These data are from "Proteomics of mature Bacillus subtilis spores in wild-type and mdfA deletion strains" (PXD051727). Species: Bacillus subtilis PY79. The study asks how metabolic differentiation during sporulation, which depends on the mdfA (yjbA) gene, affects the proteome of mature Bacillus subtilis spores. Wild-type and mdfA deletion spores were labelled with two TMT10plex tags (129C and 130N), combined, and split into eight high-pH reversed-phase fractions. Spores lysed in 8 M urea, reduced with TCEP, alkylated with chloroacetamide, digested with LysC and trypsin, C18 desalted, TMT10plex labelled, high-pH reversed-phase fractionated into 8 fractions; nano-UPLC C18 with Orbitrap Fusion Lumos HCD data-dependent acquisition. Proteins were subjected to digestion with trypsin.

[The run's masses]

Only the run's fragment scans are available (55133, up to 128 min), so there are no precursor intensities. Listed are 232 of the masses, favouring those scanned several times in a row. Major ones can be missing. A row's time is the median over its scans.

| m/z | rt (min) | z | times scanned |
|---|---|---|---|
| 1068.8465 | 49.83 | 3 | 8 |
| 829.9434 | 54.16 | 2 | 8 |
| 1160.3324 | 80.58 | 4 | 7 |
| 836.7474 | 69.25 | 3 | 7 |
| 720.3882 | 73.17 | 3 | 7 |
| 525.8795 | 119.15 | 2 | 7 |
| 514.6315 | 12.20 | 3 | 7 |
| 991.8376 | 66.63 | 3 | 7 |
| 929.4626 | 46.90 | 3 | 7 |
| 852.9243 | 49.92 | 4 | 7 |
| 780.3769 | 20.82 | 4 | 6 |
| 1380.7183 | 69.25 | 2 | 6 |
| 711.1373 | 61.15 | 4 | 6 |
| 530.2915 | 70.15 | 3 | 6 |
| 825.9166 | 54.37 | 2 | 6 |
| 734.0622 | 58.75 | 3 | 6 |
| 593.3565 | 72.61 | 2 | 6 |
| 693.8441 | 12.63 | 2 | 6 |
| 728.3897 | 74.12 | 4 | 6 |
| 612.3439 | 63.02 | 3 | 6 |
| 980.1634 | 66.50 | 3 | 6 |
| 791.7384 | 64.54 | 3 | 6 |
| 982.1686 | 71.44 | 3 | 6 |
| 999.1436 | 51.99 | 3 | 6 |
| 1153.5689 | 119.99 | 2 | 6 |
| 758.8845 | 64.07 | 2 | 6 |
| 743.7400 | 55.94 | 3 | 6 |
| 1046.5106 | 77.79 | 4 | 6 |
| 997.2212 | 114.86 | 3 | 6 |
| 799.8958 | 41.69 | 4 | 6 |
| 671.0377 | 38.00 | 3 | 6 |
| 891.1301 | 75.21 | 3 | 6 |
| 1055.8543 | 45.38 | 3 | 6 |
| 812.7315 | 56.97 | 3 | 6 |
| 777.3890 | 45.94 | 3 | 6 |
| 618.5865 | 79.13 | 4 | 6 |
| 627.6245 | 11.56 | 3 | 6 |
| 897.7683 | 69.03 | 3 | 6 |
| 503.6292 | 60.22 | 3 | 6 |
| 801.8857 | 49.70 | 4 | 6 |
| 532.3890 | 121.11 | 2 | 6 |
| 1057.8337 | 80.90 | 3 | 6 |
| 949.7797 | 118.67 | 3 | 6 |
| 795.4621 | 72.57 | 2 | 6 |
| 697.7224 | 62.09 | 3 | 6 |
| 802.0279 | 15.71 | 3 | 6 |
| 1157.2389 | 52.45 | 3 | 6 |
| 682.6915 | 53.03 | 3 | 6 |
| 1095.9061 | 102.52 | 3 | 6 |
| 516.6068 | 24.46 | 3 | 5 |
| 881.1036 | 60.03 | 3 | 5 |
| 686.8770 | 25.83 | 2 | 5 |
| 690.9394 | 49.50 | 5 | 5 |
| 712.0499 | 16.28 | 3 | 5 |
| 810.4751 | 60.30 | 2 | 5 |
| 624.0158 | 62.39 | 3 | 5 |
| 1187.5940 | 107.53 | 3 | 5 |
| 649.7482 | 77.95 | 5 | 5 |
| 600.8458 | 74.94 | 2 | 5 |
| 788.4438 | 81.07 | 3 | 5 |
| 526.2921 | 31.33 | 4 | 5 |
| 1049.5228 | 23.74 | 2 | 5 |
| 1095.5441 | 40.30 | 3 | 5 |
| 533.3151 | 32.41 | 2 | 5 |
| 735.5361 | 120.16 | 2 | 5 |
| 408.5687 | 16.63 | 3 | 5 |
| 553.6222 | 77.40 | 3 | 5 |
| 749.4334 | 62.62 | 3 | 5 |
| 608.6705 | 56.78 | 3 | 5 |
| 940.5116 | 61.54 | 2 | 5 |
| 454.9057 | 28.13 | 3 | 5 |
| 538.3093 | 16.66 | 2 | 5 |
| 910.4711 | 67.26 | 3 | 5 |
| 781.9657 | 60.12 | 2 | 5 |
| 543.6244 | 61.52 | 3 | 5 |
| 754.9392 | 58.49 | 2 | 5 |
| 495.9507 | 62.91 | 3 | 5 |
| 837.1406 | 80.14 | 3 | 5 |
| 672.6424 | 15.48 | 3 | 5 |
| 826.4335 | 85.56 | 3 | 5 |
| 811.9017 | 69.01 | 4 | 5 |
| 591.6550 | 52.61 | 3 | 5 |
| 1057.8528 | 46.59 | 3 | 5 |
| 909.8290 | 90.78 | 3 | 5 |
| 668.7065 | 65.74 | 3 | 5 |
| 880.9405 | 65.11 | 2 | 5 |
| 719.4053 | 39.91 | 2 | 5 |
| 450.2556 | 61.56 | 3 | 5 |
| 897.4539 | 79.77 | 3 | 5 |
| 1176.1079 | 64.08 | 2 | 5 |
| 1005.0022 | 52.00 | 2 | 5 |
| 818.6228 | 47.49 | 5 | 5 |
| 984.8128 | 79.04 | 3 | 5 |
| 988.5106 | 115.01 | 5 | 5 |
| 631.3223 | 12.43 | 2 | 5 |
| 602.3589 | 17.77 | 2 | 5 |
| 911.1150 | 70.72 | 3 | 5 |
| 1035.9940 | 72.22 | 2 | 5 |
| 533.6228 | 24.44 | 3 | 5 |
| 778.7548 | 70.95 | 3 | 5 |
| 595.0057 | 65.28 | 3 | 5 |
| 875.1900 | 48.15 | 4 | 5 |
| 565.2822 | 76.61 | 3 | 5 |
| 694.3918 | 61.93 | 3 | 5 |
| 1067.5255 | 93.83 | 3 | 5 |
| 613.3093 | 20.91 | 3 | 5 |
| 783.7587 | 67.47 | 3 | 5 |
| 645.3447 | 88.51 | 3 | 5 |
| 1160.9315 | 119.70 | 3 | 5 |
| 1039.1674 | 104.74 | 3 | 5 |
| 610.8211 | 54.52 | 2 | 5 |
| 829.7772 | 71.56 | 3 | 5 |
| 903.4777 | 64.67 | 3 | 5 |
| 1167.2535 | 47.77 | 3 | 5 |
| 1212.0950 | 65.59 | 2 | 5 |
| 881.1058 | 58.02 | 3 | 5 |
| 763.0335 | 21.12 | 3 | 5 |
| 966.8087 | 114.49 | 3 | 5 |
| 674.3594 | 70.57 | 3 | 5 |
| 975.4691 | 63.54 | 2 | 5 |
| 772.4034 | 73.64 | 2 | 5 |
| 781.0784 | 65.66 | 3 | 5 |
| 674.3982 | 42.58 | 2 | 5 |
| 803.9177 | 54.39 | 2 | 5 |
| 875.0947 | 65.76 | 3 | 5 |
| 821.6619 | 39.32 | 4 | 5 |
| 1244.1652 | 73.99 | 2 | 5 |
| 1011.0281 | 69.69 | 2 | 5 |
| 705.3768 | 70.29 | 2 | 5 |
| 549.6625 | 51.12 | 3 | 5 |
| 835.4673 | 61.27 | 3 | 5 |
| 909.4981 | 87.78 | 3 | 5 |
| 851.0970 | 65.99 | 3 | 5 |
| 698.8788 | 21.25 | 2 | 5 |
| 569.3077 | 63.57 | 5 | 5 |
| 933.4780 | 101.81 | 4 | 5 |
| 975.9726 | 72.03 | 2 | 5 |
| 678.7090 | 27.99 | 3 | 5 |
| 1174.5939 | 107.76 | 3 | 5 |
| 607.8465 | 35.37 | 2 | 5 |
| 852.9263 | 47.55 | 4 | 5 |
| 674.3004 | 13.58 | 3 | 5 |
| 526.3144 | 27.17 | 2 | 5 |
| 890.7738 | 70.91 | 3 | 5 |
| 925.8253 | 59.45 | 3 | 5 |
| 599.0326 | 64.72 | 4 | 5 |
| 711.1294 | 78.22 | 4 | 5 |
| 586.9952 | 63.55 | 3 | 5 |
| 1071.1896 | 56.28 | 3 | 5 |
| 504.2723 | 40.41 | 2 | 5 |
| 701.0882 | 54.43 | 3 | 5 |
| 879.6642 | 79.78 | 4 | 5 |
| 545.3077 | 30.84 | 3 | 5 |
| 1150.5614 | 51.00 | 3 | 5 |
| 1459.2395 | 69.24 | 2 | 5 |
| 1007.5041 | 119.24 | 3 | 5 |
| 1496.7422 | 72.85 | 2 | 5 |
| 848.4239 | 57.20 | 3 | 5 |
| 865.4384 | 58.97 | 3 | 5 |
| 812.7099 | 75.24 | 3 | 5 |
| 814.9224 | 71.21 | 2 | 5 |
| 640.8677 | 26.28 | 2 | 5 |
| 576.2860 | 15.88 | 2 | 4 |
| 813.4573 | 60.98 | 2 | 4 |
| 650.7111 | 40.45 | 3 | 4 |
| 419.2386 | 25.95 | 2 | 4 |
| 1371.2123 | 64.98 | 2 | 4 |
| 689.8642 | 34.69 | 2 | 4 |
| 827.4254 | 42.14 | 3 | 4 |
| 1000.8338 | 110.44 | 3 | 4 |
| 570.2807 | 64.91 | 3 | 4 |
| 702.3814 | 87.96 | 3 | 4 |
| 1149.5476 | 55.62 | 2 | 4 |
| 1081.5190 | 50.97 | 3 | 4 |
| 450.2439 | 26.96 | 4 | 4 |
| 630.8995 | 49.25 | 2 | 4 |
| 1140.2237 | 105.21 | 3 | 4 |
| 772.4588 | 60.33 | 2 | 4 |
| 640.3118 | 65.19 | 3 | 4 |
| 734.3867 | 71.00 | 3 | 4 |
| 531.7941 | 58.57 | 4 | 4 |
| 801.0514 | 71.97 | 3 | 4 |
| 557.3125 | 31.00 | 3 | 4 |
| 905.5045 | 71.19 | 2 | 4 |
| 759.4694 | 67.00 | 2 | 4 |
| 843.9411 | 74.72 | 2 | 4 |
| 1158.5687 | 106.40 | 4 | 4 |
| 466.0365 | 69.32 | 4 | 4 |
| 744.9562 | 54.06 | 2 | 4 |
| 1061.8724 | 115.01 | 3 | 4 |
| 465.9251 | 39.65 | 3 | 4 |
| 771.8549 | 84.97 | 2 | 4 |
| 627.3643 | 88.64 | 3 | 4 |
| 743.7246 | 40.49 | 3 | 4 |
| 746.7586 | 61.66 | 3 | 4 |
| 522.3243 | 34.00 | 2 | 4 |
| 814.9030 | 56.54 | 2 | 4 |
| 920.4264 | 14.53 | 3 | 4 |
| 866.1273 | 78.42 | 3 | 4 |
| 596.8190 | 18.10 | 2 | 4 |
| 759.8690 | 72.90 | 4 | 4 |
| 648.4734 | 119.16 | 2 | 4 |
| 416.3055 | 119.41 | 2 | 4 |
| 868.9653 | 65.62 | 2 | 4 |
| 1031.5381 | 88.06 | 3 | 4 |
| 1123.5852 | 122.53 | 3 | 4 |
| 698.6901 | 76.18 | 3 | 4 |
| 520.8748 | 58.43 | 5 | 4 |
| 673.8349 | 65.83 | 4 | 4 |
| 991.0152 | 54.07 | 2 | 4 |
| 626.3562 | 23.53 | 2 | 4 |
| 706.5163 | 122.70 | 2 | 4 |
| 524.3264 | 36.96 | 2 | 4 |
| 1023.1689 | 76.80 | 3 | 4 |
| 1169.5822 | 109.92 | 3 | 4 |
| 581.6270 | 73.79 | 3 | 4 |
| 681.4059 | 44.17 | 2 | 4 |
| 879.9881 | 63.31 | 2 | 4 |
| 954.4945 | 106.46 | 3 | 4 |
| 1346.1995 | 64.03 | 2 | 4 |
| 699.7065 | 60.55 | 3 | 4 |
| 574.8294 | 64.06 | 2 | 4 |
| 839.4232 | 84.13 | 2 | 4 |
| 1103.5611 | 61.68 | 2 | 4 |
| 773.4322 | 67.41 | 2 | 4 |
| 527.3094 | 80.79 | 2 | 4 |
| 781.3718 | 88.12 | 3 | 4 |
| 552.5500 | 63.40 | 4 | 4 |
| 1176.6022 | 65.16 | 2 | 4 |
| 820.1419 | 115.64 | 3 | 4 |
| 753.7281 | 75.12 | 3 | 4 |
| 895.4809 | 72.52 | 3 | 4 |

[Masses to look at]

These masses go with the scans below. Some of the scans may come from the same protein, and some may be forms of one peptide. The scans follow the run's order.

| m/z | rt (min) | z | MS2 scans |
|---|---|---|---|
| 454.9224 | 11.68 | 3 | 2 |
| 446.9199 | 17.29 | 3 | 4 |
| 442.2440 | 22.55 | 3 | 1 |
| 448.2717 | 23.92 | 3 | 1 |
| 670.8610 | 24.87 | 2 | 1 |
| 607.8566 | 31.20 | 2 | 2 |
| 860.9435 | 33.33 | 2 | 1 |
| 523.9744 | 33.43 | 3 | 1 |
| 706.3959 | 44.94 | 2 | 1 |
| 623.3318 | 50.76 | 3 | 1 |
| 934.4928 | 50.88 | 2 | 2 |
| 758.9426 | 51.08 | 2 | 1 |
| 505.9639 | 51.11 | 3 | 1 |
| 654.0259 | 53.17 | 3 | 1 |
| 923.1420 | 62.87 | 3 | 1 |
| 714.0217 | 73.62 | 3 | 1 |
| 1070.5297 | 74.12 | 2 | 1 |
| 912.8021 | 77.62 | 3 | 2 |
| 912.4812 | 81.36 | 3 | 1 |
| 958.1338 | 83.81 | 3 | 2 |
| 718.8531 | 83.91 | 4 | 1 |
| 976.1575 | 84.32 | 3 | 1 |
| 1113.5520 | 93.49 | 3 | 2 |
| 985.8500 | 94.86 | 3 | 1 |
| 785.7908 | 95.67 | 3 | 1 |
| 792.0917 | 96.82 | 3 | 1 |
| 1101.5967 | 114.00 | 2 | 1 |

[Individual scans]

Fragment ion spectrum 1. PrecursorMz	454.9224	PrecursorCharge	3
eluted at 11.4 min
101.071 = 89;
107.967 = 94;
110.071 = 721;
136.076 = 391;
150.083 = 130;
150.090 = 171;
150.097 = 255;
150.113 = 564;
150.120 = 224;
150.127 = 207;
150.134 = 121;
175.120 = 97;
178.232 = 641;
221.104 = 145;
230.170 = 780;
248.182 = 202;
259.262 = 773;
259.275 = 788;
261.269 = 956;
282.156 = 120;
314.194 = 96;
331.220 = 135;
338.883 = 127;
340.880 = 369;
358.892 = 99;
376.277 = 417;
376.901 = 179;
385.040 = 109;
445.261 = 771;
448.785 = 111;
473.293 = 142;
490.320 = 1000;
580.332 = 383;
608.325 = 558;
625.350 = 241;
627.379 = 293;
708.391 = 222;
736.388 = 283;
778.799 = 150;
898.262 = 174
Sequence: [TMT6plex]-TNYQHNK[TMT6plex] [99%]
Protein: Sporulation protein YdcC (ydcC, P96619)
Fragment annotation: 101.071 -> imm Q, 110.071 -> imm H, 136.076 -> imm Y, 230.170 -> cleaved tag, 314.194 -> y3 2+, 331.220 -> b1, 376.277 -> y1, 445.261 -> b2, 473.293 -> y2-NH3, 490.320 -> y2, 580.332 -> a3, 608.325 -> b3, 627.379 -> y3, 708.391 -> a4, 736.388 -> b4

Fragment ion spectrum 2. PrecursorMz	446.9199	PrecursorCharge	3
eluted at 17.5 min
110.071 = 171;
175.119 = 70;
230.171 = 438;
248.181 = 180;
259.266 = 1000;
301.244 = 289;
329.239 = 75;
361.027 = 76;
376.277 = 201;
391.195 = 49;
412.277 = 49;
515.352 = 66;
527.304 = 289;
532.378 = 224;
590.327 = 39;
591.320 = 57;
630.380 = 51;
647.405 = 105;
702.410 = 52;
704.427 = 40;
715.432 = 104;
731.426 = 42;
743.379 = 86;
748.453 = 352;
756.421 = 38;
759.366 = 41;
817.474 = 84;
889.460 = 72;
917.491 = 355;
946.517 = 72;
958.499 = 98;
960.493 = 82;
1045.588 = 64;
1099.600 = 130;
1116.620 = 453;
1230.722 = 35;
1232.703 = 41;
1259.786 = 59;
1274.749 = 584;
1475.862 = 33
Sequence: [TMT6plex]-VM[Oxidation]DTDRK[TMT6plex] [99%]
Protein: Sporulation protein YdcC (ydcC, P96619)
Fragment annotation: 230.171 -> cleaved tag, 301.244 -> a1, 329.239 -> b1, 376.277 -> y1, 412.277 -> b2-CH4SO, 515.352 -> y2-NH3, 527.304 -> b3-CH4SO, 532.378 -> y2, 630.380 -> y3-NH3, 647.405 -> y3, 731.426 -> y4-NH3, 743.379 -> b5-CH4SO, 748.453 -> y4, 946.517 -> y6-CH4SO

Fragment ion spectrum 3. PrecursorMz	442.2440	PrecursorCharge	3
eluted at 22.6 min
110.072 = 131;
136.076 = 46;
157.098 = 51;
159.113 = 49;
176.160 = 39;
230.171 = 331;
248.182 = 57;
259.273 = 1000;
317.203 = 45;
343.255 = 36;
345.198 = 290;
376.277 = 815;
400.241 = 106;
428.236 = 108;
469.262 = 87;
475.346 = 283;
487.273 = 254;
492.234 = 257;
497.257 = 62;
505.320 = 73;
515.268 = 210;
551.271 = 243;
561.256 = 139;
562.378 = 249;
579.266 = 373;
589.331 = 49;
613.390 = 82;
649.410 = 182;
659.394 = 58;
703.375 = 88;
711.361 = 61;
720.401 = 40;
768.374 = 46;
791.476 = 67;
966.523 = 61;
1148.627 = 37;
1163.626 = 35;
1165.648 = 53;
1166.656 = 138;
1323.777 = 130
Sequence: [TMT6plex]-DM[Oxidation]SPSSVK[TMT6plex] [99%]
Protein: Sporulation protein YdcC (ydcC, P96619)
Fragment annotation: 230.171 -> cleaved tag, 317.203 -> a1, 345.198 -> b1, 376.277 -> y1, 428.236 -> b2-CH4SO, 475.346 -> y2, 492.234 -> b2, 515.268 -> b3-CH4SO, 551.271 -> a3, 561.256 -> b3-H2O, 562.378 -> y3, 579.266 -> b3, 649.410 -> y4

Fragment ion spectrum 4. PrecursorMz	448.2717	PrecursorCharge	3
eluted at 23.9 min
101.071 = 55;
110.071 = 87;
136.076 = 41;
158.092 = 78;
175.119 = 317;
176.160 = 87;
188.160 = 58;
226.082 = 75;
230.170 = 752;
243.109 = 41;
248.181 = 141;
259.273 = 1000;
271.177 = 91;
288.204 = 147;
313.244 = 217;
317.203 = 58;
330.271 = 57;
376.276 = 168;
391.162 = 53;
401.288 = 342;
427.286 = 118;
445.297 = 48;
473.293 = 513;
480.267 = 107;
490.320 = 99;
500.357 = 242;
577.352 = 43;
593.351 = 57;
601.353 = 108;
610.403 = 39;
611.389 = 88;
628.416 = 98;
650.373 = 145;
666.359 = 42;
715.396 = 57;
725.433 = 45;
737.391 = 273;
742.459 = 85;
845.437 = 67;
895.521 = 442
Sequence: K[TMT6plex]DQNQVILR [90%]; alternatively [TMT6plex]-KDQNQVILR [10%]
Protein: Sporulation protein YdcC (ydcC, P96619)
Fragment annotation for the leading candidate: 101.071 -> imm Q, 158.092 -> y1-NH3, 175.119 -> y1, 230.170 -> cleaved tag, 271.177 -> y2-NH3, 288.204 -> y2, 330.271 -> a1, 401.288 -> y3, 445.297 -> a2, 473.293 -> b2, 500.357 -> y4, 601.353 -> b3, 611.389 -> y5-NH3, 628.416 -> y5, 715.396 -> b4, 725.433 -> y6-NH3, 742.459 -> y6

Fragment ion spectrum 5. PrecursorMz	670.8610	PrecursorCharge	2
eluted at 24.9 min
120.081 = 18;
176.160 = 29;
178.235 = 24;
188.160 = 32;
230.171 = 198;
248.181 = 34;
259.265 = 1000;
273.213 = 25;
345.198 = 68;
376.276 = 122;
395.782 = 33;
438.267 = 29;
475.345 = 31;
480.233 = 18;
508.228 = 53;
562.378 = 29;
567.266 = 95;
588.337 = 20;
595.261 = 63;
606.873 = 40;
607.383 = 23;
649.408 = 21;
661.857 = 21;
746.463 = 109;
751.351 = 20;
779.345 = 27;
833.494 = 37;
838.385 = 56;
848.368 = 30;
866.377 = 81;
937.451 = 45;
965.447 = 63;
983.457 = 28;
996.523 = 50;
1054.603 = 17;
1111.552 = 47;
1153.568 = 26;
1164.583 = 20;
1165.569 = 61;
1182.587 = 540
Compared with scan 3, the neutral mass is about 16.00 Da heavier. Recurring here: scan 3's b1, y1, y2, y3 and y4. Moved by the same mass: scan 3's b2 to 508.228, b3 to 595.261.
Sequence: [TMT6plex]-DM[Dioxidation]SPSSVK[TMT6plex] [90%]
Protein: Sporulation protein YdcC (ydcC, P96619)
Fragment annotation: 230.171 -> cleaved tag, 345.198 -> b1, 376.276 -> y1, 475.345 -> y2, 480.233 -> a2, 508.228 -> b2, 562.378 -> y3, 567.266 -> a3, 595.261 -> b3, 649.408 -> y4, 661.857 -> precursor-H2O 2+, 746.463 -> y5, 751.351 -> a5, 779.345 -> b5, 833.494 -> y6, 838.385 -> a6, 848.368 -> b6-H2O, 866.377 -> b6, 937.451 -> a7, 965.447 -> b7, 996.523 -> y7

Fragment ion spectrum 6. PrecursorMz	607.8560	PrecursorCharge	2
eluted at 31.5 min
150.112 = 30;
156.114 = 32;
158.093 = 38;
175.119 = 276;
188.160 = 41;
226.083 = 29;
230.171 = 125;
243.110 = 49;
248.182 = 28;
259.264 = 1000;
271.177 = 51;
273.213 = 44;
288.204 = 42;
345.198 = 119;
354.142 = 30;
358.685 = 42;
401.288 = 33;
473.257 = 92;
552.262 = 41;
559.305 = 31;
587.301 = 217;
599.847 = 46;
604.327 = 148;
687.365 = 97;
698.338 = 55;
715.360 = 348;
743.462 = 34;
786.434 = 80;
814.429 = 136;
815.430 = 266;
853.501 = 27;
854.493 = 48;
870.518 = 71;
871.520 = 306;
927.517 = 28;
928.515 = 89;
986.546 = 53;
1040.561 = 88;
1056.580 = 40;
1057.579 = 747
Against scan 4, the neutral mass is about 128.10 Da lighter. Recurring here: scan 4's y1, y2 and y3. Shifted by that mass: scan 4's b2 to 345.198 (b1 here), b3 to 473.257 (b2 here), b4 to 587.301 (b3 here).
Sequence: [TMT6plex]-DQNQVILR [99%]
Protein: Sporulation protein YdcC (ydcC, P96619)
Fragment annotation: 158.093 -> y1-NH3, 175.119 -> y1, 230.171 -> cleaved tag, 271.177 -> y2-NH3, 288.204 -> y2, 345.198 -> b1, 401.288 -> y3, 473.257 -> b2, 559.305 -> a3, 587.301 -> b3, 687.365 -> a4, 698.338 -> b4-NH3, 715.360 -> b4, 786.434 -> a5, 814.429 -> b5, 870.518 -> y7, 927.517 -> b6

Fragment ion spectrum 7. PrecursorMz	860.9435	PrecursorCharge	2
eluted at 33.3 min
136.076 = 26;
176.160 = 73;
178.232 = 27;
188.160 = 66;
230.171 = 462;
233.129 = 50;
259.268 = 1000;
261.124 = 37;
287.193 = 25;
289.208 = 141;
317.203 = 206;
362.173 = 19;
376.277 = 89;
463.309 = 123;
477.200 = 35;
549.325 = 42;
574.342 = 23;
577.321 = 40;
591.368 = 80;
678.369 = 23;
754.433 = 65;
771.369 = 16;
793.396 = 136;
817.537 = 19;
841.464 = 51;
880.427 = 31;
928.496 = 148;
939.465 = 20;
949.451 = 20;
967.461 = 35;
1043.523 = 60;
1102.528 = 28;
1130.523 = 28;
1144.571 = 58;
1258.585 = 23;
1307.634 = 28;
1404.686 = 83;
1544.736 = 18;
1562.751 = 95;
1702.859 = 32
Sequence: [TMT6plex]-SPYTDSSYQSK[TMT6plex] [99%]
Protein: Uncharacterized protein (yzzQ, A0AAT9J472)
Fragment annotation: 136.076 -> imm Y, 230.171 -> cleaved tag, 233.129 -> int PY-CO, 261.124 -> int PY, 289.208 -> a1, 317.203 -> b1, 362.173 -> int PYT, 376.277 -> y1, 463.309 -> y2, 477.200 -> int PYTD, 549.325 -> a3, 574.342 -> y3-NH3, 577.321 -> b3, 591.368 -> y3, 678.369 -> b4, 754.433 -> y4, 793.396 -> b5, 841.464 -> y5, 880.427 -> b6, 928.496 -> y6, 939.465 -> a7, 949.451 -> b7-H2O, 967.461 -> b7, 1043.523 -> y7, 1102.528 -> a8, 1130.523 -> b8, 1144.571 -> y8, 1258.585 -> b9, 1307.634 -> y9, 1404.686 -> y10

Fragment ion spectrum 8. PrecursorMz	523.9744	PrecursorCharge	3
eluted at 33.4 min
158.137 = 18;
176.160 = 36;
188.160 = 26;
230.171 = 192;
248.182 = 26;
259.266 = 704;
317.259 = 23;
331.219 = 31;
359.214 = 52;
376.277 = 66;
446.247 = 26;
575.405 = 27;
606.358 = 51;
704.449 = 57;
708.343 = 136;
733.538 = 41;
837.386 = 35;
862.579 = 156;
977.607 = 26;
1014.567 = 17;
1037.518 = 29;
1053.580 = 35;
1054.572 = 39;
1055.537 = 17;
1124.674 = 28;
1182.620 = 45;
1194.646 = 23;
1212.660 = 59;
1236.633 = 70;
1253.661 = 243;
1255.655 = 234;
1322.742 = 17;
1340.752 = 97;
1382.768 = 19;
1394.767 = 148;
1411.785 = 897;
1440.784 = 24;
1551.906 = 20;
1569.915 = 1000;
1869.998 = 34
Sequence: [TMT6plex]-ESFDEK[TMT6plex]K[TMT6plex] [90%]
Protein: Sporulation protein YdcC (ydcC, P96619)
Fragment annotation: 230.171 -> cleaved tag, 331.219 -> a1, 359.214 -> b1, 376.277 -> y1, 446.247 -> b2, 606.358 -> y6 2+, 708.343 -> b4, 733.538 -> y2, 837.386 -> b5, 862.579 -> y3, 977.607 -> y4, 1124.674 -> y5, 1194.646 -> b6, 1569.915 -> precursor

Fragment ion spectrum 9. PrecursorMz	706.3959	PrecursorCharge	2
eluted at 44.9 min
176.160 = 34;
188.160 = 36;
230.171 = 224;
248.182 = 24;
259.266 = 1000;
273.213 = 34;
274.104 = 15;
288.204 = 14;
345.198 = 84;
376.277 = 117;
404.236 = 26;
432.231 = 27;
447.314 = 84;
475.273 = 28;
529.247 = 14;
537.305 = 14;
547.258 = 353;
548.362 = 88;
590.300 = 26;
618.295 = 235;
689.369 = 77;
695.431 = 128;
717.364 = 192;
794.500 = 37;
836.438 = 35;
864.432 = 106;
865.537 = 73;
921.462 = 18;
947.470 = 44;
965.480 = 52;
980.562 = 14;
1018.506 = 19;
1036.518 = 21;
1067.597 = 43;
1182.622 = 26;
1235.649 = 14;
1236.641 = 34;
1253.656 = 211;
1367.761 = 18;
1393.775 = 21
Sequence: [TMT6plex]-DSDAVFTAK[TMT6plex] [99%]
Protein: Sporulation protein YdcC (ydcC, P96619)
Fragment annotation: 230.171 -> cleaved tag, 274.104 -> int SDA, 345.198 -> b1, 376.277 -> y1, 404.236 -> a2, 432.231 -> b2, 447.314 -> y2, 529.247 -> b3-H2O, 547.258 -> b3, 548.362 -> y3, 590.300 -> a4, 618.295 -> b4, 689.369 -> a5, 695.431 -> y4, 717.364 -> b5, 794.500 -> y5, 836.438 -> a6, 864.432 -> b6, 865.537 -> y6, 947.470 -> b7-H2O, 965.480 -> b7, 980.562 -> y7, 1018.506 -> b8-H2O, 1036.518 -> b8, 1067.597 -> y8

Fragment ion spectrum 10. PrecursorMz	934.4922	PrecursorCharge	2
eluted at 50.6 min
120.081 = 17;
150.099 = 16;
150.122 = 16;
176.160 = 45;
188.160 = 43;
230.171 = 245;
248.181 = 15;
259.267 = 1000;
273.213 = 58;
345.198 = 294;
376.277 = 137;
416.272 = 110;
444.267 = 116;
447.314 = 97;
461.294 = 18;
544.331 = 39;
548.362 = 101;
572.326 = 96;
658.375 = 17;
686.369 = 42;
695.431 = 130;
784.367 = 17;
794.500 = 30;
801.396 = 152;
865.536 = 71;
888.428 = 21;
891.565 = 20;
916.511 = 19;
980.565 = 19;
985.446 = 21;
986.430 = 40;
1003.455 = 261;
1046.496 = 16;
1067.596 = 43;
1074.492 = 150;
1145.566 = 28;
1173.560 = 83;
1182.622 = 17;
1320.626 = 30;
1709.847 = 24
Relative to scan 9, the neutral mass is about 456.19 Da heavier. Recurring here: scan 9's y1, y2, y3, y4, y5, y6, y7 and y8. Moved by the same mass: that scan's b2 to 888.428 (b6 here), b3 to 1003.455 (b7 here), b4 to 1074.492 (b8 here), b5 to 1173.560 (b9 here), b6 to 1320.626 (b10 here).
Sequence: [TMT6plex]-DVQNDSDAVFTAK[TMT6plex] [99%]
Protein: Sporulation protein YdcC (ydcC, P96619)
Fragment annotation: 120.081 -> imm F, 230.171 -> cleaved tag, 345.198 -> b1, 376.277 -> y1, 416.272 -> a2, 444.267 -> b2, 447.314 -> y2, 544.331 -> a3, 548.362 -> y3, 572.326 -> b3, 658.375 -> a4, 686.369 -> b4, 695.431 -> y4, 784.367 -> b5-NH3, 794.500 -> y5, 801.396 -> b5, 865.536 -> y6, 888.428 -> b6, 980.565 -> y7, 985.446 -> b7-H2O, 986.430 -> b7-NH3, 1003.455 -> b7, 1046.496 -> a8, 1067.596 -> y8, 1074.492 -> b8, 1145.566 -> a9, 1173.560 -> b9, 1182.622 -> y9, 1320.626 -> b10

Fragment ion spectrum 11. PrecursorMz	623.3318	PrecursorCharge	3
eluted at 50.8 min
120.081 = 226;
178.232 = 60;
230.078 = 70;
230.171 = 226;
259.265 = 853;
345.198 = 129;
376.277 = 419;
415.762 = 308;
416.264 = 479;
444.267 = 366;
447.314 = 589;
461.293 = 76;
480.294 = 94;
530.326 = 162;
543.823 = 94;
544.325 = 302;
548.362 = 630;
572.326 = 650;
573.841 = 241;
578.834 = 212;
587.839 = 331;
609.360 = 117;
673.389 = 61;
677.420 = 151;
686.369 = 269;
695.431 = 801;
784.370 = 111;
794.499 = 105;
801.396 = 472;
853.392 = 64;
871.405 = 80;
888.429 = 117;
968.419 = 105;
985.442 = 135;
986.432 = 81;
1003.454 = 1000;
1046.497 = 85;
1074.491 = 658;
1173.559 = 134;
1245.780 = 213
The same neutral mass as scan 10, at another charge and at about the same time. The peaks in common include scan 10's b7, b8, b9, y1, y2, y3, y4 and y5.
Sequence: [TMT6plex]-DVQNDSDAVFTAK[TMT6plex] [99%]
Protein: Sporulation protein YdcC (ydcC, P96619)
Fragment annotation: 120.081 -> imm F, 230.078 -> int ND, 230.171 -> cleaved tag, 345.198 -> b1, 376.277 -> y1, 444.267 -> b2, 447.314 -> y2, 548.362 -> y3, 572.326 -> b3, 677.420 -> y4-H2O, 686.369 -> b4, 695.431 -> y4, 784.370 -> b5-NH3, 794.499 -> y5, 801.396 -> b5, 871.405 -> b6-NH3, 888.429 -> b6, 985.442 -> b7-H2O, 986.432 -> b7-NH3, 1003.454 -> b7, 1046.497 -> a8, 1074.491 -> b8, 1173.559 -> b9

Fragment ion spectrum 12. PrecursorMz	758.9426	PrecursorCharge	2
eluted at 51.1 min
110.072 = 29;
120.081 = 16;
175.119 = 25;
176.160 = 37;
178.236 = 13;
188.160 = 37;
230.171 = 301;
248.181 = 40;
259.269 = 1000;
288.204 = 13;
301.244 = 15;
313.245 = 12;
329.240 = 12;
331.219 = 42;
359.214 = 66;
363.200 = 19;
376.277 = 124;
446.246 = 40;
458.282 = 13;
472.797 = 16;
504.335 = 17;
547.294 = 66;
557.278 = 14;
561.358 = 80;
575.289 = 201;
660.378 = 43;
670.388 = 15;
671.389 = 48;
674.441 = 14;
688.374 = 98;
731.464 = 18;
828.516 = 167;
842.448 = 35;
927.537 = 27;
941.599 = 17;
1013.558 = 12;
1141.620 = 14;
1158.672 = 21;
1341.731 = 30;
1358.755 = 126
Sequence: [TMT6plex]-ESELPGIGQK[TMT6plex] picked at isotope +1 [99%]
Protein: Uncharacterized protein YrvC (yrvC, O32046)
Fragment annotation: 230.171 -> cleaved tag, 331.219 -> a1, 359.214 -> b1, 376.277 -> y1, 446.246 -> b2, 504.335 -> y2, 547.294 -> a3, 557.278 -> b3-H2O, 561.358 -> y3, 575.289 -> b3, 660.378 -> a4, 674.441 -> y4, 688.374 -> b4, 731.464 -> y5, 828.516 -> y6, 842.448 -> b6, 941.599 -> y7

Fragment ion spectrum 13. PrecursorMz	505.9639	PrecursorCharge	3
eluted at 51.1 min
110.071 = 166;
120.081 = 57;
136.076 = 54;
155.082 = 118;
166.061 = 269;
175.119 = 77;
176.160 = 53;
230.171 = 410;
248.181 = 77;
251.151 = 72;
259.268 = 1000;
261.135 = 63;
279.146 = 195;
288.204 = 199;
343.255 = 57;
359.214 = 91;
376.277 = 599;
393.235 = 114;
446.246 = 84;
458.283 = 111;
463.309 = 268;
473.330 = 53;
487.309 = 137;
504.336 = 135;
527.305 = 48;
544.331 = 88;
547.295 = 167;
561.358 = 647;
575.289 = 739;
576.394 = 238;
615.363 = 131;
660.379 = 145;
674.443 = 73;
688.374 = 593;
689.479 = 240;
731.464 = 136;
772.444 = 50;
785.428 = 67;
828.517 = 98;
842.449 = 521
Sequence: [TMT6plex]-ESELPGIGQK[TMT6plex] [99%]
Protein: Uncharacterized protein YrvC (yrvC, O32046)
Fragment annotation: 155.082 -> int PG, 230.171 -> cleaved tag, 359.214 -> b1, 376.277 -> y1, 446.246 -> b2, 487.309 -> y2-NH3, 504.336 -> y2, 544.331 -> y3-NH3, 547.295 -> a3, 561.358 -> y3, 575.289 -> b3, 660.379 -> a4, 674.443 -> y4, 688.374 -> b4, 731.464 -> y5, 785.428 -> b5, 828.517 -> y6, 842.449 -> b6

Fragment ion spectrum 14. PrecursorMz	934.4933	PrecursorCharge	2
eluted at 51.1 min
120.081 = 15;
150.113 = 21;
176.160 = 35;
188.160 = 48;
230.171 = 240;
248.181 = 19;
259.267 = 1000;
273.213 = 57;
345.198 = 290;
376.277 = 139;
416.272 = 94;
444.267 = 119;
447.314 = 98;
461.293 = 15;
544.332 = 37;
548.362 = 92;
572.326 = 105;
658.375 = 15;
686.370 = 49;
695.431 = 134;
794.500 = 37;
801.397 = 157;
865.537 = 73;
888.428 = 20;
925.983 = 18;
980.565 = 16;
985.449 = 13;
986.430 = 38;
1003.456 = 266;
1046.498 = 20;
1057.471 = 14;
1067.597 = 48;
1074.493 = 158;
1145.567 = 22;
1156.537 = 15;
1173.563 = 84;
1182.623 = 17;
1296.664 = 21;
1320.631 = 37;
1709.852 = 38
The same neutral mass as scan 11, at another charge and at about the same time. The peaks in common include scan 11's b7, b8, b9, y1, y2, y3, y4 and y5.
Sequence: [TMT6plex]-DVQNDSDAVFTAK[TMT6plex] [99%]
Protein: Sporulation protein YdcC (ydcC, P96619)
Fragment annotation: 120.081 -> imm F, 230.171 -> cleaved tag, 345.198 -> b1, 376.277 -> y1, 416.272 -> a2, 444.267 -> b2, 447.314 -> y2, 544.332 -> a3, 548.362 -> y3, 572.326 -> b3, 658.375 -> a4, 686.370 -> b4, 695.431 -> y4, 794.500 -> y5, 801.397 -> b5, 865.537 -> y6, 888.428 -> b6, 925.983 -> precursor-NH3 2+, 980.565 -> y7, 985.449 -> b7-H2O, 986.430 -> b7-NH3, 1003.456 -> b7, 1046.498 -> a8, 1057.471 -> b8-NH3, 1067.597 -> y8, 1074.493 -> b8, 1145.567 -> a9, 1156.537 -> b9-NH3, 1173.563 -> b9, 1182.623 -> y9, 1296.664 -> y10, 1320.631 -> b10

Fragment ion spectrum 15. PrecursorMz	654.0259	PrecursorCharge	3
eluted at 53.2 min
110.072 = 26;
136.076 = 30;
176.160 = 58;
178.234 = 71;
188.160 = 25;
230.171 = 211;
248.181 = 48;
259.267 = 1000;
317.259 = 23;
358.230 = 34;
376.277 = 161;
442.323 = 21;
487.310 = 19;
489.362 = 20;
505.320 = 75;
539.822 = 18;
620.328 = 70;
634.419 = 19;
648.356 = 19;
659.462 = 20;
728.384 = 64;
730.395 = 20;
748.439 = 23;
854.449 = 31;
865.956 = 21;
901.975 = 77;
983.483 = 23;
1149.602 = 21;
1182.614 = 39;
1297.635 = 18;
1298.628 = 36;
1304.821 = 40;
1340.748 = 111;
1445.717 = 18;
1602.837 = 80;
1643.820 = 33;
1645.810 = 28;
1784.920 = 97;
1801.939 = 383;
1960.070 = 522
Sequence: [TMT6plex]-QFDK[TMT6plex]ESFDEK[TMT6plex] [99%]
Protein: Sporulation protein YdcC (ydcC, P96619)
Fragment annotation: 230.171 -> cleaved tag, 358.230 -> b1, 376.277 -> y1, 487.310 -> y2-H2O, 505.320 -> y2, 620.328 -> b3, 648.356 -> precursor-NH3 3+, 728.384 -> b8 2+, 854.449 -> y5, 983.483 -> y6, 1340.748 -> b7, 1602.837 -> y9, 1960.070 -> precursor

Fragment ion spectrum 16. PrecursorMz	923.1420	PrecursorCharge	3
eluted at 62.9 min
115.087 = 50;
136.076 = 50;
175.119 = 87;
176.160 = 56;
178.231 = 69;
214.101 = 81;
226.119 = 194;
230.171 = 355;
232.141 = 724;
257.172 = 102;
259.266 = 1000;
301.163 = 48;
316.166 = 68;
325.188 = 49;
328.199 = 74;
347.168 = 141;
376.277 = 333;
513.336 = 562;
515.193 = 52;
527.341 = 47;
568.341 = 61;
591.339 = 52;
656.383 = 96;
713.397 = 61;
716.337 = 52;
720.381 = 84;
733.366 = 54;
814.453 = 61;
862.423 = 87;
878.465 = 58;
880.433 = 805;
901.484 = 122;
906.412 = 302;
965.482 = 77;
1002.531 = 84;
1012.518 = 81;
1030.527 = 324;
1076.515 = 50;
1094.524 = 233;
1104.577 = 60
Sequence: [TMT6plex]-M[Oxidation]TIETGSEPQVYNVEIW[Dioxidation]HK[TMT6plex] [40%]
Protein: Sporulation protein YdcC (ydcC, P96619), if the peptide is right
Fragment annotation: 136.076 -> imm Y, 230.171 -> cleaved tag, 257.172 -> y2 2+, 325.188 -> int PQV, 376.277 -> y1, 513.336 -> y2, 527.341 -> b3-CH4SO, 591.339 -> b3, 656.383 -> b4-CH4SO, 713.397 -> y3-H2O, 720.381 -> b4, 814.453 -> b6-CH4SO, 901.484 -> b7-CH4SO, 965.482 -> b7, 1030.527 -> b8-CH4SO, 1076.515 -> b8-H2O, 1094.524 -> b8

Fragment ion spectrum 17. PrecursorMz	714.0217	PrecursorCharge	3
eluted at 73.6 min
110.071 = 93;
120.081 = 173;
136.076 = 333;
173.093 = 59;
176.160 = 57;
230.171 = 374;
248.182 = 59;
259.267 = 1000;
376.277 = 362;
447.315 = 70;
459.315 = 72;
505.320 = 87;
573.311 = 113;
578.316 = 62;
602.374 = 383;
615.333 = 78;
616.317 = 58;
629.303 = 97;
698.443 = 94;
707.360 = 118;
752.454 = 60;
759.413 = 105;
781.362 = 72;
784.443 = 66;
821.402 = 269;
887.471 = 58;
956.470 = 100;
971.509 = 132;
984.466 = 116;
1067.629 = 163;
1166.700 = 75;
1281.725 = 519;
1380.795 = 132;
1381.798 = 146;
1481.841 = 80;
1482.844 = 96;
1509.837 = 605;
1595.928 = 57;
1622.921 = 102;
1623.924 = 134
Sequence: [TMT6plex]-FSNENYYQFDPEK[TMT6plex] picked at isotope +1 [99%]
Protein: Spore coat polysaccharide biosynthesis protein SpsB (spsB, P39622)
Fragment annotation: 120.081 -> imm F, 136.076 -> imm Y, 230.171 -> cleaved tag, 376.277 -> y1, 505.320 -> y2, 578.316 -> b3, 602.374 -> y3, 707.360 -> b4, 821.402 -> b5, 956.470 -> a6, 984.466 -> b6

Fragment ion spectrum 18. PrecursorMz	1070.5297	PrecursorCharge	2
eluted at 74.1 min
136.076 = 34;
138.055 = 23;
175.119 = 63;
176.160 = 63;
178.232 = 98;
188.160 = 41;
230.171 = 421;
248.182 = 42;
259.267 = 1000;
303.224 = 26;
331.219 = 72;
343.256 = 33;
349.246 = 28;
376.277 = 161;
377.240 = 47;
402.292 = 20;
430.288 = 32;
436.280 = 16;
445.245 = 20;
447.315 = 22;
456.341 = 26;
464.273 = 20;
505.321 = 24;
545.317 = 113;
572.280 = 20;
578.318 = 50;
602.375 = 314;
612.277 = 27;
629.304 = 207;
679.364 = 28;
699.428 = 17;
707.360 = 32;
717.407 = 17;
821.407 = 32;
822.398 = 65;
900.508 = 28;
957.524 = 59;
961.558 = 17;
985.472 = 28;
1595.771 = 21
Sequence: [TMT6plex]-FSNENYYQFDPEK[TMT6plex] picked at isotope +1 [98%]
Protein: Spore coat polysaccharide biosynthesis protein SpsB (spsB, P39622)
Fragment annotation: 136.076 -> imm Y, 230.171 -> cleaved tag, 349.246 -> a1, 376.277 -> y1, 377.240 -> b1, 436.280 -> a2, 464.273 -> b2, 505.321 -> y2, 578.318 -> b3, 602.375 -> y3, 679.364 -> a4, 707.360 -> b4, 717.407 -> y4, 821.407 -> b5

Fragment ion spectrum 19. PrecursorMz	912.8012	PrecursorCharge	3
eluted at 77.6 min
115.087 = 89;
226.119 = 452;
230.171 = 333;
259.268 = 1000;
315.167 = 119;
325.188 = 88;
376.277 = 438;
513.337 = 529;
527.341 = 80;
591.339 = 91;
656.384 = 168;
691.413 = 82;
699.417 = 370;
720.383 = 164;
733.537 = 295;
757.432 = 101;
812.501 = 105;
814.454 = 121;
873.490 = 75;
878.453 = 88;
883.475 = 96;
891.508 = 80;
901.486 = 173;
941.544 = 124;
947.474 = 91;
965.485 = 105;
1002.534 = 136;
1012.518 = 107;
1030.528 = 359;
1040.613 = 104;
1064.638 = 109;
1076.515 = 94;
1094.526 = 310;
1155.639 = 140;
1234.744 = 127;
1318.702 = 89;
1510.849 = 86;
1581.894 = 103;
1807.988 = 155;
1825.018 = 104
Sequence: [TMT6plex]-M[Oxidation]TIETGSEPQVYN[Deamidated]VEIWHK[TMT6plex] [99%]
Protein: Sporulation protein YdcC (ydcC, P96619)
Fragment annotation: 230.171 -> cleaved tag, 325.188 -> int PQV, 376.277 -> y1, 513.337 -> y2, 527.341 -> b3-CH4SO, 591.339 -> b3, 656.384 -> b4-CH4SO, 699.417 -> y3, 720.383 -> b4, 757.432 -> b5-CH4SO, 812.501 -> y4, 814.454 -> b6-CH4SO, 878.453 -> b6, 901.486 -> b7-CH4SO, 941.544 -> y5, 947.474 -> b7-H2O, 965.485 -> b7, 1030.528 -> b8-CH4SO, 1040.613 -> y6, 1076.515 -> b8-H2O, 1094.526 -> b8, 1155.639 -> y7, 1318.702 -> y8

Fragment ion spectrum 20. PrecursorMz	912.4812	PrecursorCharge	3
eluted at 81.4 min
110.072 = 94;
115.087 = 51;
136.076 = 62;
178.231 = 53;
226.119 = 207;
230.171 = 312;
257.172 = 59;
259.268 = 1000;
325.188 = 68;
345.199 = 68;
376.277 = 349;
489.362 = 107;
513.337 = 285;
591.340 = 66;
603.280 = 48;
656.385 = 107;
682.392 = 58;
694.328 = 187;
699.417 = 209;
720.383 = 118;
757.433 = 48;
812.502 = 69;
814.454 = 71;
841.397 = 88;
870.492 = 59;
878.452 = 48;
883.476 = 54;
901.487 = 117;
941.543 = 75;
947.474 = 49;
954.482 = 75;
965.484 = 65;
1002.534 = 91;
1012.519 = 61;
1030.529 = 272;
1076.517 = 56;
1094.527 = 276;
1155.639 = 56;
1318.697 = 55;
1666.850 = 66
Relative to scan 19, this peptide measures about 0.96 Da lighter. Recurring here: that scan's b6, b7, b8, y1, y2, y3, y4 and y5.
Sequence: [TMT6plex]-M[Oxidation]TIETGSEPQVYNVEIWHK[TMT6plex] [90%]
Protein: Sporulation protein YdcC (ydcC, P96619)
Fragment annotation: 110.072 -> imm H, 136.076 -> imm Y, 230.171 -> cleaved tag, 257.172 -> y2 2+, 325.188 -> int PQV, 376.277 -> y1, 513.337 -> y2, 591.340 -> b3, 656.385 -> b4-CH4SO, 682.392 -> y3-NH3, 699.417 -> y3, 720.383 -> b4, 757.433 -> b5-CH4SO, 812.502 -> y4, 814.454 -> b6-CH4SO, 878.452 -> b6, 901.487 -> b7-CH4SO, 941.543 -> y5, 947.474 -> b7-H2O, 965.484 -> b7, 1030.529 -> b8-CH4SO, 1076.517 -> b8-H2O, 1094.527 -> b8
Apparently also in the isolation window: [TMT6plex]-DYADFLHEDLK[TMT6plex], 2+, precursor 912.48. Ions: 489.362 -> y2, 694.328 -> b4, 841.397 -> b5, 870.492 -> y5, 954.482 -> b6

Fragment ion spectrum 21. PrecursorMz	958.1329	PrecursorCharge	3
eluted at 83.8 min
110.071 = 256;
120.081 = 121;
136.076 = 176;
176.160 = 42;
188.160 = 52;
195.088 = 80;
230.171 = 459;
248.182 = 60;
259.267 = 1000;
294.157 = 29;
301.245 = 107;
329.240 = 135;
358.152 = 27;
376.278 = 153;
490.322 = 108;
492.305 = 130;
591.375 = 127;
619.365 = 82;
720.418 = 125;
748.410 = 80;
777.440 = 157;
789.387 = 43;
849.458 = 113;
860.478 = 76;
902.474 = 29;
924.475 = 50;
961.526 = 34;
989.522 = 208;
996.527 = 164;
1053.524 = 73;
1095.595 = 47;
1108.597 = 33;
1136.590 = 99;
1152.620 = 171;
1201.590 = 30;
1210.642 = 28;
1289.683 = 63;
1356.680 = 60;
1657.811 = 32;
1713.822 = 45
Sequence: [TMT6plex]-VYVEGM[Oxidation]EFYGYHGVFTEENK[TMT6plex] [99%]
Protein: Dihydroneopterin aldolase (folB, P28823)
Fragment annotation: 110.071 -> imm H, 120.081 -> imm F, 136.076 -> imm Y, 195.088 -> int HG, 230.171 -> cleaved tag, 294.157 -> int HGV, 301.245 -> a1, 329.240 -> b1, 358.152 -> int GYH, 376.278 -> y1, 490.322 -> y2, 492.305 -> b2, 591.375 -> b3, 619.365 -> y3, 720.418 -> b4, 748.410 -> y4, 777.440 -> b5, 849.458 -> y5, 860.478 -> b6-CH4SO, 924.475 -> b6, 989.522 -> b7-CH4SO, 996.527 -> y6, 1053.524 -> b7, 1095.595 -> y7, 1136.590 -> b8-CH4SO, 1152.620 -> y8, 1289.683 -> y9, 1356.680 -> b10-CH4SO, 1713.822 -> b13-CH4SO

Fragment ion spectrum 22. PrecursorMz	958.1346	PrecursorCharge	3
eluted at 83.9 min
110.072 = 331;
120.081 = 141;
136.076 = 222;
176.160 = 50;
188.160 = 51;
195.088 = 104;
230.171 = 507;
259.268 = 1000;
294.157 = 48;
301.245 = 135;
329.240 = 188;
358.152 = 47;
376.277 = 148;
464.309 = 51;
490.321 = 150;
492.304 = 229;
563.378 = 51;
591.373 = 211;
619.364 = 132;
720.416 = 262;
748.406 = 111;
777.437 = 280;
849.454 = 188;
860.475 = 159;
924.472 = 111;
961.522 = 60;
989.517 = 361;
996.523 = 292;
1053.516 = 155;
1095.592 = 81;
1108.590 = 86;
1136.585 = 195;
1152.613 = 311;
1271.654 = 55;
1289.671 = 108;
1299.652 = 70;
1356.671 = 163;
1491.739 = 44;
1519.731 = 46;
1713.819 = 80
The same precursor as scan 21 and at about the same time. Recurring here: that scan's y2, y3, y4, y5, y6, y7, y8 and y9.
Sequence: [TMT6plex]-VYVEGM[Oxidation]EFYGYHGVFTEENK[TMT6plex] [99%]
Protein: Dihydroneopterin aldolase (folB, P28823)
Fragment annotation: 110.072 -> imm H, 120.081 -> imm F, 136.076 -> imm Y, 195.088 -> int HG, 230.171 -> cleaved tag, 294.157 -> int HGV, 301.245 -> a1, 329.240 -> b1, 358.152 -> int GYH, 376.277 -> y1, 464.309 -> a2, 490.321 -> y2, 492.304 -> b2, 563.378 -> a3, 591.373 -> b3, 619.364 -> y3, 720.416 -> b4, 748.406 -> y4, 777.437 -> b5, 849.454 -> y5, 860.475 -> b6-CH4SO, 924.472 -> b6, 989.517 -> b7-CH4SO, 996.523 -> y6, 1053.516 -> b7, 1095.592 -> y7, 1136.585 -> b8-CH4SO, 1152.613 -> y8, 1271.654 -> y9-H2O, 1289.671 -> y9, 1299.652 -> b9-CH4SO, 1356.671 -> b10-CH4SO, 1491.739 -> y11-H2O, 1519.731 -> b11-CH4SO, 1713.819 -> b13-CH4SO

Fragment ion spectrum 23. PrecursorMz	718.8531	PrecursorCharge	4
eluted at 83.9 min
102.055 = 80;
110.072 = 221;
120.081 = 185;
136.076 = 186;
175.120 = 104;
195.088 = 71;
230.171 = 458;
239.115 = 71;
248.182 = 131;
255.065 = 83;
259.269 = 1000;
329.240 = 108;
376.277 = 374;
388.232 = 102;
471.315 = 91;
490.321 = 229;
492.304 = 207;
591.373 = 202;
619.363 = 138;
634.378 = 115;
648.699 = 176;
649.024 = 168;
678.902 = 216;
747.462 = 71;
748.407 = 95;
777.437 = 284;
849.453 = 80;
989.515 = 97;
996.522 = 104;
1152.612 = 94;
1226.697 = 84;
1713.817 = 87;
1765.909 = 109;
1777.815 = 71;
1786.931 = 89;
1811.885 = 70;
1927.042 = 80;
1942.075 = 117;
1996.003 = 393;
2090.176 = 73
The same neutral mass as scan 22, in a different charge state and at about the same time. The peaks in common include scan 22's b5, y1, y2, y3, y4, y5, y6 and y8.
Sequence: [TMT6plex]-VYVEGM[Oxidation]EFYGYHGVFTEENK[TMT6plex] [99%]
Protein: Dihydroneopterin aldolase (folB, P28823)
Fragment annotation: 102.055 -> imm E, 110.072 -> imm H, 120.081 -> imm F, 136.076 -> imm Y, 230.171 -> cleaved tag, 329.240 -> b1, 376.277 -> y1, 490.321 -> y2, 492.304 -> b2, 591.373 -> b3, 619.363 -> y3, 748.407 -> y4, 777.437 -> b5, 849.453 -> y5, 989.515 -> b7-CH4SO, 996.522 -> y6, 1152.612 -> y8, 1713.817 -> b13-CH4SO, 1777.815 -> b13

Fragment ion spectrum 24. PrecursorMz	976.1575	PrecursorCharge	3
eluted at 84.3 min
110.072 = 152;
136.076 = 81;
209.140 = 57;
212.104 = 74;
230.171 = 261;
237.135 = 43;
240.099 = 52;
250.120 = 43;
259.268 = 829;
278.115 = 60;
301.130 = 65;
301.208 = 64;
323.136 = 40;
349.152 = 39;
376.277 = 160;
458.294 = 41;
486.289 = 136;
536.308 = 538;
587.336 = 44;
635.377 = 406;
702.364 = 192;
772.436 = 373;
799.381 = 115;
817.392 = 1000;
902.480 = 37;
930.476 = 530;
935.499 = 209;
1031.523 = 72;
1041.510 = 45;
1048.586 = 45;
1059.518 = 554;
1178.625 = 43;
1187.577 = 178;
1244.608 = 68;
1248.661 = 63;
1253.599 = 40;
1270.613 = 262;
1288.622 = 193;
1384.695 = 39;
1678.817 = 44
Sequence: [TMT6plex]-AGQTDDLEQTINYAELYHVC[Carbamidomethyl]K[TMT6plex] [99%]
Protein: Dihydroneopterin aldolase (folB, P28823)
Fragment annotation: 110.072 -> imm H, 136.076 -> imm Y, 209.140 -> int HV-CO, 230.171 -> cleaved tag, 237.135 -> int HV, 250.120 -> int NY-CO, 278.115 -> int NY, 301.130 -> int YH, 301.208 -> b1, 349.152 -> int NYA, 376.277 -> y1, 458.294 -> a3, 486.289 -> b3, 536.308 -> y2, 587.336 -> b4, 635.377 -> y3, 702.364 -> b5, 772.436 -> y4, 799.381 -> b6-H2O, 817.392 -> b6, 902.480 -> a7, 930.476 -> b7, 935.499 -> y5, 1031.523 -> a8, 1041.510 -> b8-H2O, 1048.586 -> y6, 1059.518 -> b8, 1187.577 -> b9, 1248.661 -> y8, 1270.613 -> b10-H2O, 1288.622 -> b10, 1384.695 -> b11-NH3, 1678.817 -> b13

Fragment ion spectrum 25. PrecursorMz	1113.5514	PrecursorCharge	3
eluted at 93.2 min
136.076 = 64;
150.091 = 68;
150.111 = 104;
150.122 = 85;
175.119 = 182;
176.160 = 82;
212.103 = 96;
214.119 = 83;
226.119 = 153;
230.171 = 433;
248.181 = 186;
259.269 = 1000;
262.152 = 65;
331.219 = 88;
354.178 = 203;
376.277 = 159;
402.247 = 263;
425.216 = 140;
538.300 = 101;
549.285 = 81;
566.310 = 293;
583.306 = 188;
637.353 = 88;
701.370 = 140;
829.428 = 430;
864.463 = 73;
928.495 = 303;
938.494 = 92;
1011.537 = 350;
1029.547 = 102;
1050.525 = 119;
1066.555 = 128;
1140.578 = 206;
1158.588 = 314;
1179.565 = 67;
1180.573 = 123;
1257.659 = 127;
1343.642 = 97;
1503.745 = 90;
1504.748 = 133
Sequence: [TMT6plex]-LQDDQVTEVILATN[Deamidated]PN[Deamidated]IEGEATAM[Oxidation]YISR [40%]; alternatively [TMT6plex]-LQDDQVTEVILATNPN[Deamidated]IEGEATAM[Oxidation]YISR picked at isotope +1 [15%]; alternatively [TMT6plex]-LQDDQVTEVILATN[Deamidated]PNIEGEATAM[Oxidation]YISR picked at isotope +1 [15%]
Protein: Recombination protein RecR (recR, P24277), if the peptide is right
Fragment annotation for the leading candidate: 136.076 -> imm Y, 175.119 -> y1, 230.171 -> cleaved tag, 262.152 -> y2, 538.300 -> y4, 701.370 -> b4, 829.428 -> b5, 864.463 -> y8-CH4SO, 928.495 -> b6, 1011.537 -> b7-H2O, 1029.547 -> b7, 1050.525 -> y10-CH4SO, 1140.578 -> b8-H2O, 1158.588 -> b8, 1179.565 -> y11-CH4SO, 1257.659 -> b9

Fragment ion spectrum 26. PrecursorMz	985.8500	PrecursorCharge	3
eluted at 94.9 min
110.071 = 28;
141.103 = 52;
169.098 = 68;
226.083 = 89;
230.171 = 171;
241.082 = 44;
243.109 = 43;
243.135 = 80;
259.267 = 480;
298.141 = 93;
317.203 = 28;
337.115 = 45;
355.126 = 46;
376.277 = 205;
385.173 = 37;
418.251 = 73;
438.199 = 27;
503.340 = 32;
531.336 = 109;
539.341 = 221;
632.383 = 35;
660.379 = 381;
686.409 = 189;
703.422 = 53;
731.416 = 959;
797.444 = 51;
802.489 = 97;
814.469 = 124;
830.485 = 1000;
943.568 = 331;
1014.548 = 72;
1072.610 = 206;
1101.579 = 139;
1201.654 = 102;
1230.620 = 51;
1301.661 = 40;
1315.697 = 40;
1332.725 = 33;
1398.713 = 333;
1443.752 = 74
Sequence: [TMT6plex]-STIEAVLEENQLPAESAEQFYK[TMT6plex] picked at isotope +1 [99%]
Protein: TPR repeat-containing protein YsoA (ysoA, P94569)
Fragment annotation: 141.103 -> int PA-CO, 169.098 -> int PA, 230.171 -> cleaved tag, 243.109 -> int NQ, 243.135 -> int IE, 298.141 -> int PAE, 317.203 -> b1, 376.277 -> y1, 385.173 -> int PAES, 418.251 -> b2, 503.340 -> a3, 531.336 -> b3, 539.341 -> y2, 632.383 -> a4, 660.379 -> b4, 686.409 -> y3, 703.422 -> a5, 731.416 -> b5, 797.444 -> y4-NH3, 802.489 -> a6, 814.469 -> y4, 830.485 -> b6, 943.568 -> b7, 1014.548 -> y6, 1072.610 -> b8, 1101.579 -> y7, 1201.654 -> b9, 1230.620 -> y8, 1301.661 -> y9, 1315.697 -> b10, 1398.713 -> y10, 1443.752 -> b11

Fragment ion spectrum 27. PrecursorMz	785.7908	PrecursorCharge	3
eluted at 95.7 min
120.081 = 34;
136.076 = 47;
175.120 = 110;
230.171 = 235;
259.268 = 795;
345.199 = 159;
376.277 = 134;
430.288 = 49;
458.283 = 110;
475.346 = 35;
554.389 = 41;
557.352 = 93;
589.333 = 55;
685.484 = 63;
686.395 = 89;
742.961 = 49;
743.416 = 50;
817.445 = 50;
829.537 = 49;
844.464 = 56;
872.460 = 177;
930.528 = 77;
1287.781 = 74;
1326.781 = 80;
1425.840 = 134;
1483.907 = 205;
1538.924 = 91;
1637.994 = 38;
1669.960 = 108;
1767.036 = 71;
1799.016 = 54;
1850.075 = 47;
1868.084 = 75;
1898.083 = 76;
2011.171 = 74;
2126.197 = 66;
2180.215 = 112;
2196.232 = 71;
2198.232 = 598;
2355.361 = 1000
Sequence: [TMT6plex]-DIVEGEPVK[TMT6plex]LVETLAER [99%]
Protein: Dihydroneopterin aldolase (folB, P28823)
Fragment annotation: 175.120 -> y1, 230.171 -> cleaved tag, 345.199 -> b1, 430.288 -> a2, 458.283 -> b2, 554.389 -> int PVK[TMT6plex], 557.352 -> b3, 589.333 -> y5, 686.395 -> b4, 743.416 -> b5, 817.445 -> y7, 844.464 -> a6, 872.460 -> b6, 930.528 -> y8, 1287.781 -> y9, 1425.840 -> b9, 1483.907 -> y11, 1538.924 -> b10, 1637.994 -> b11, 1669.960 -> y13, 1767.036 -> b12, 1799.016 -> y14, 1850.075 -> b13-H2O, 1868.084 -> b13, 1898.083 -> y15, 2011.171 -> y16, 2355.361 -> precursor

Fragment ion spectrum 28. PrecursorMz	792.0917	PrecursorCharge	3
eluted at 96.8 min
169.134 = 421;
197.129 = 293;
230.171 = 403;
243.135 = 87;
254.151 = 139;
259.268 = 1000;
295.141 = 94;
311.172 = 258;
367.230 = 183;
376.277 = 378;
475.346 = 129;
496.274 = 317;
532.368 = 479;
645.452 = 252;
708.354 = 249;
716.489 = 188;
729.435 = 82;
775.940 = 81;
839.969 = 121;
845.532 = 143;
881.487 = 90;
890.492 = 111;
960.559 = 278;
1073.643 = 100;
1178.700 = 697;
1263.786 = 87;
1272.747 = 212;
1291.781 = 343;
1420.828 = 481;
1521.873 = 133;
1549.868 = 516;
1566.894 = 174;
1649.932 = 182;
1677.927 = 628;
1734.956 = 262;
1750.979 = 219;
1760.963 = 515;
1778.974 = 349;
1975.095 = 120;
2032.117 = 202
Sequence: [TMT6plex]-IN[Deamidated]GEIVTPM[Oxidation]LN[Deamidated]GSILEGITR [45%]; alternatively [TMT6plex]-DQTYFLNQLTEDTLSK[TMT6plex] [10%]
Protein: Branched-chain-amino-acid aminotransferase 2 (ilvK, P39576), if the peptide is right
Fragment annotation for the leading candidate: 230.171 -> cleaved tag

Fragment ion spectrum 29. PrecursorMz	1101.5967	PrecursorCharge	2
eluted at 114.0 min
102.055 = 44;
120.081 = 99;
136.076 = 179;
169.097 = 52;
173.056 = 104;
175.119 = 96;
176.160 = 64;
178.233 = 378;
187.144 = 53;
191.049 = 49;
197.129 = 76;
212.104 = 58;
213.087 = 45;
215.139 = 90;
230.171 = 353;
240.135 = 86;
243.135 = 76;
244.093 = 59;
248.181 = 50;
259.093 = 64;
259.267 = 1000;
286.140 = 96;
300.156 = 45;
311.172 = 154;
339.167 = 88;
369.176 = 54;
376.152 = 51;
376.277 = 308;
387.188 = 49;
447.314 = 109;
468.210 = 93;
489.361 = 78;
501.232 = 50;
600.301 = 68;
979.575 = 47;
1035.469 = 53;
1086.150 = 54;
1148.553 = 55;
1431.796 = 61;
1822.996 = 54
Sequence: no reliable match

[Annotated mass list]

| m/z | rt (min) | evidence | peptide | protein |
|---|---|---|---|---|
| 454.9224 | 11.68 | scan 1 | [TMT6plex]-TNYQHNK[TMT6plex] | ydcC |
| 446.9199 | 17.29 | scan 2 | [TMT6plex]-VM[Oxidation]DTDRK[TMT6plex] | ydcC |
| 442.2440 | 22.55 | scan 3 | [TMT6plex]-DM[Oxidation]SPSSVK[TMT6plex] | ydcC |
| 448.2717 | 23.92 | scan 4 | K[TMT6plex]DQNQVILR (site uncertain) | ydcC |
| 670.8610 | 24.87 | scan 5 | [TMT6plex]-DM[Dioxidation]SPSSVK[TMT6plex] | ydcC |
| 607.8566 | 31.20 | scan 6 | [TMT6plex]-DQNQVILR | ydcC |
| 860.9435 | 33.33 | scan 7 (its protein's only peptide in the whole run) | [TMT6plex]-SPYTDSSYQSK[TMT6plex] | yzzQ (rests on one peptide) |
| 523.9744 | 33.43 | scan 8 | [TMT6plex]-ESFDEK[TMT6plex]K[TMT6plex] | ydcC |
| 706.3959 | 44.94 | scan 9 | [TMT6plex]-DSDAVFTAK[TMT6plex] | ydcC |
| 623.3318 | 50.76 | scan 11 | [TMT6plex]-DVQNDSDAVFTAK[TMT6plex] | ydcC |
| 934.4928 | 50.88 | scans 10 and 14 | [TMT6plex]-DVQNDSDAVFTAK[TMT6plex] | ydcC |
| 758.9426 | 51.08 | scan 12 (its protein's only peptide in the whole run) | [TMT6plex]-ESELPGIGQK[TMT6plex] picked at isotope +1 | yrvC (rests on one peptide) |
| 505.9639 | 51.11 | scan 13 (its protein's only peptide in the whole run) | [TMT6plex]-ESELPGIGQK[TMT6plex] | yrvC (rests on one peptide) |
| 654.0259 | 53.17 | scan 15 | [TMT6plex]-QFDK[TMT6plex]ESFDEK[TMT6plex] | ydcC |
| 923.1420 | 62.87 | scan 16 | [TMT6plex]-M[Oxidation]TIETGSEPQVYNVEIW[Dioxidation]HK[TMT6plex] (only a guess) | ydcC, if the peptide is right |
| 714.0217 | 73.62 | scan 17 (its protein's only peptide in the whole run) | [TMT6plex]-FSNENYYQFDPEK[TMT6plex] picked at isotope +1 | spsB (rests on one peptide) |
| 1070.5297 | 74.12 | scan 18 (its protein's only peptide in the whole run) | [TMT6plex]-FSNENYYQFDPEK[TMT6plex] picked at isotope +1 | spsB (rests on one peptide) |
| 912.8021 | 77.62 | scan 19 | [TMT6plex]-M[Oxidation]TIETGSEPQVYN[Deamidated]VEIWHK[TMT6plex] | ydcC |
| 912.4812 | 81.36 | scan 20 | [TMT6plex]-M[Oxidation]TIETGSEPQVYNVEIWHK[TMT6plex] | ydcC |
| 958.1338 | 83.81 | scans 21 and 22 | [TMT6plex]-VYVEGM[Oxidation]EFYGYHGVFTEENK[TMT6plex] | folB |
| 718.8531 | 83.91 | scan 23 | [TMT6plex]-VYVEGM[Oxidation]EFYGYHGVFTEENK[TMT6plex] | folB |
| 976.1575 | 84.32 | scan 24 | [TMT6plex]-AGQTDDLEQTINYAELYHVC[Carbamidomethyl]K[TMT6plex] | folB |
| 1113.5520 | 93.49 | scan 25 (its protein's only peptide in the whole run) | [TMT6plex]-LQDDQVTEVILATN[Deamidated]PN[Deamidated]IEGEATAM[Oxidation]YISR (only a guess) | recR, if the peptide is right (rests on one peptide) |
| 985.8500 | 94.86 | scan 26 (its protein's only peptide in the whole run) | [TMT6plex]-STIEAVLEENQLPAESAEQFYK[TMT6plex] picked at isotope +1 | ysoA (rests on one peptide) |
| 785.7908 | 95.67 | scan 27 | [TMT6plex]-DIVEGEPVK[TMT6plex]LVETLAER | folB |
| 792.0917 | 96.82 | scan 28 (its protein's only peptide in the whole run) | [TMT6plex]-IN[Deamidated]GEIVTPM[Oxidation]LN[Deamidated]GSILEGITR (only a guess) | ilvK, if the peptide is right (rests on one peptide) |
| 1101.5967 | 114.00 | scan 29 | not assigned | - |

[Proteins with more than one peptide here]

- Scans 1, 2, 3, 4, 5, 6, 8, 9, 10, 11, 14, 15, 19 and 20: 10 peptides of Sporulation protein YdcC (ydcC, P96619). These scans cover residues 52-70, 84-92, 130-142, 152-158, 171-185 and 200-210 of its 338 residues. Scan 16 may belong here too.
- Scans 21, 22, 23, 24 and 27: 3 peptides of Dihydroneopterin aldolase (folB, P28823). These scans cover residues 4-23 and 41-78 of its 120 residues.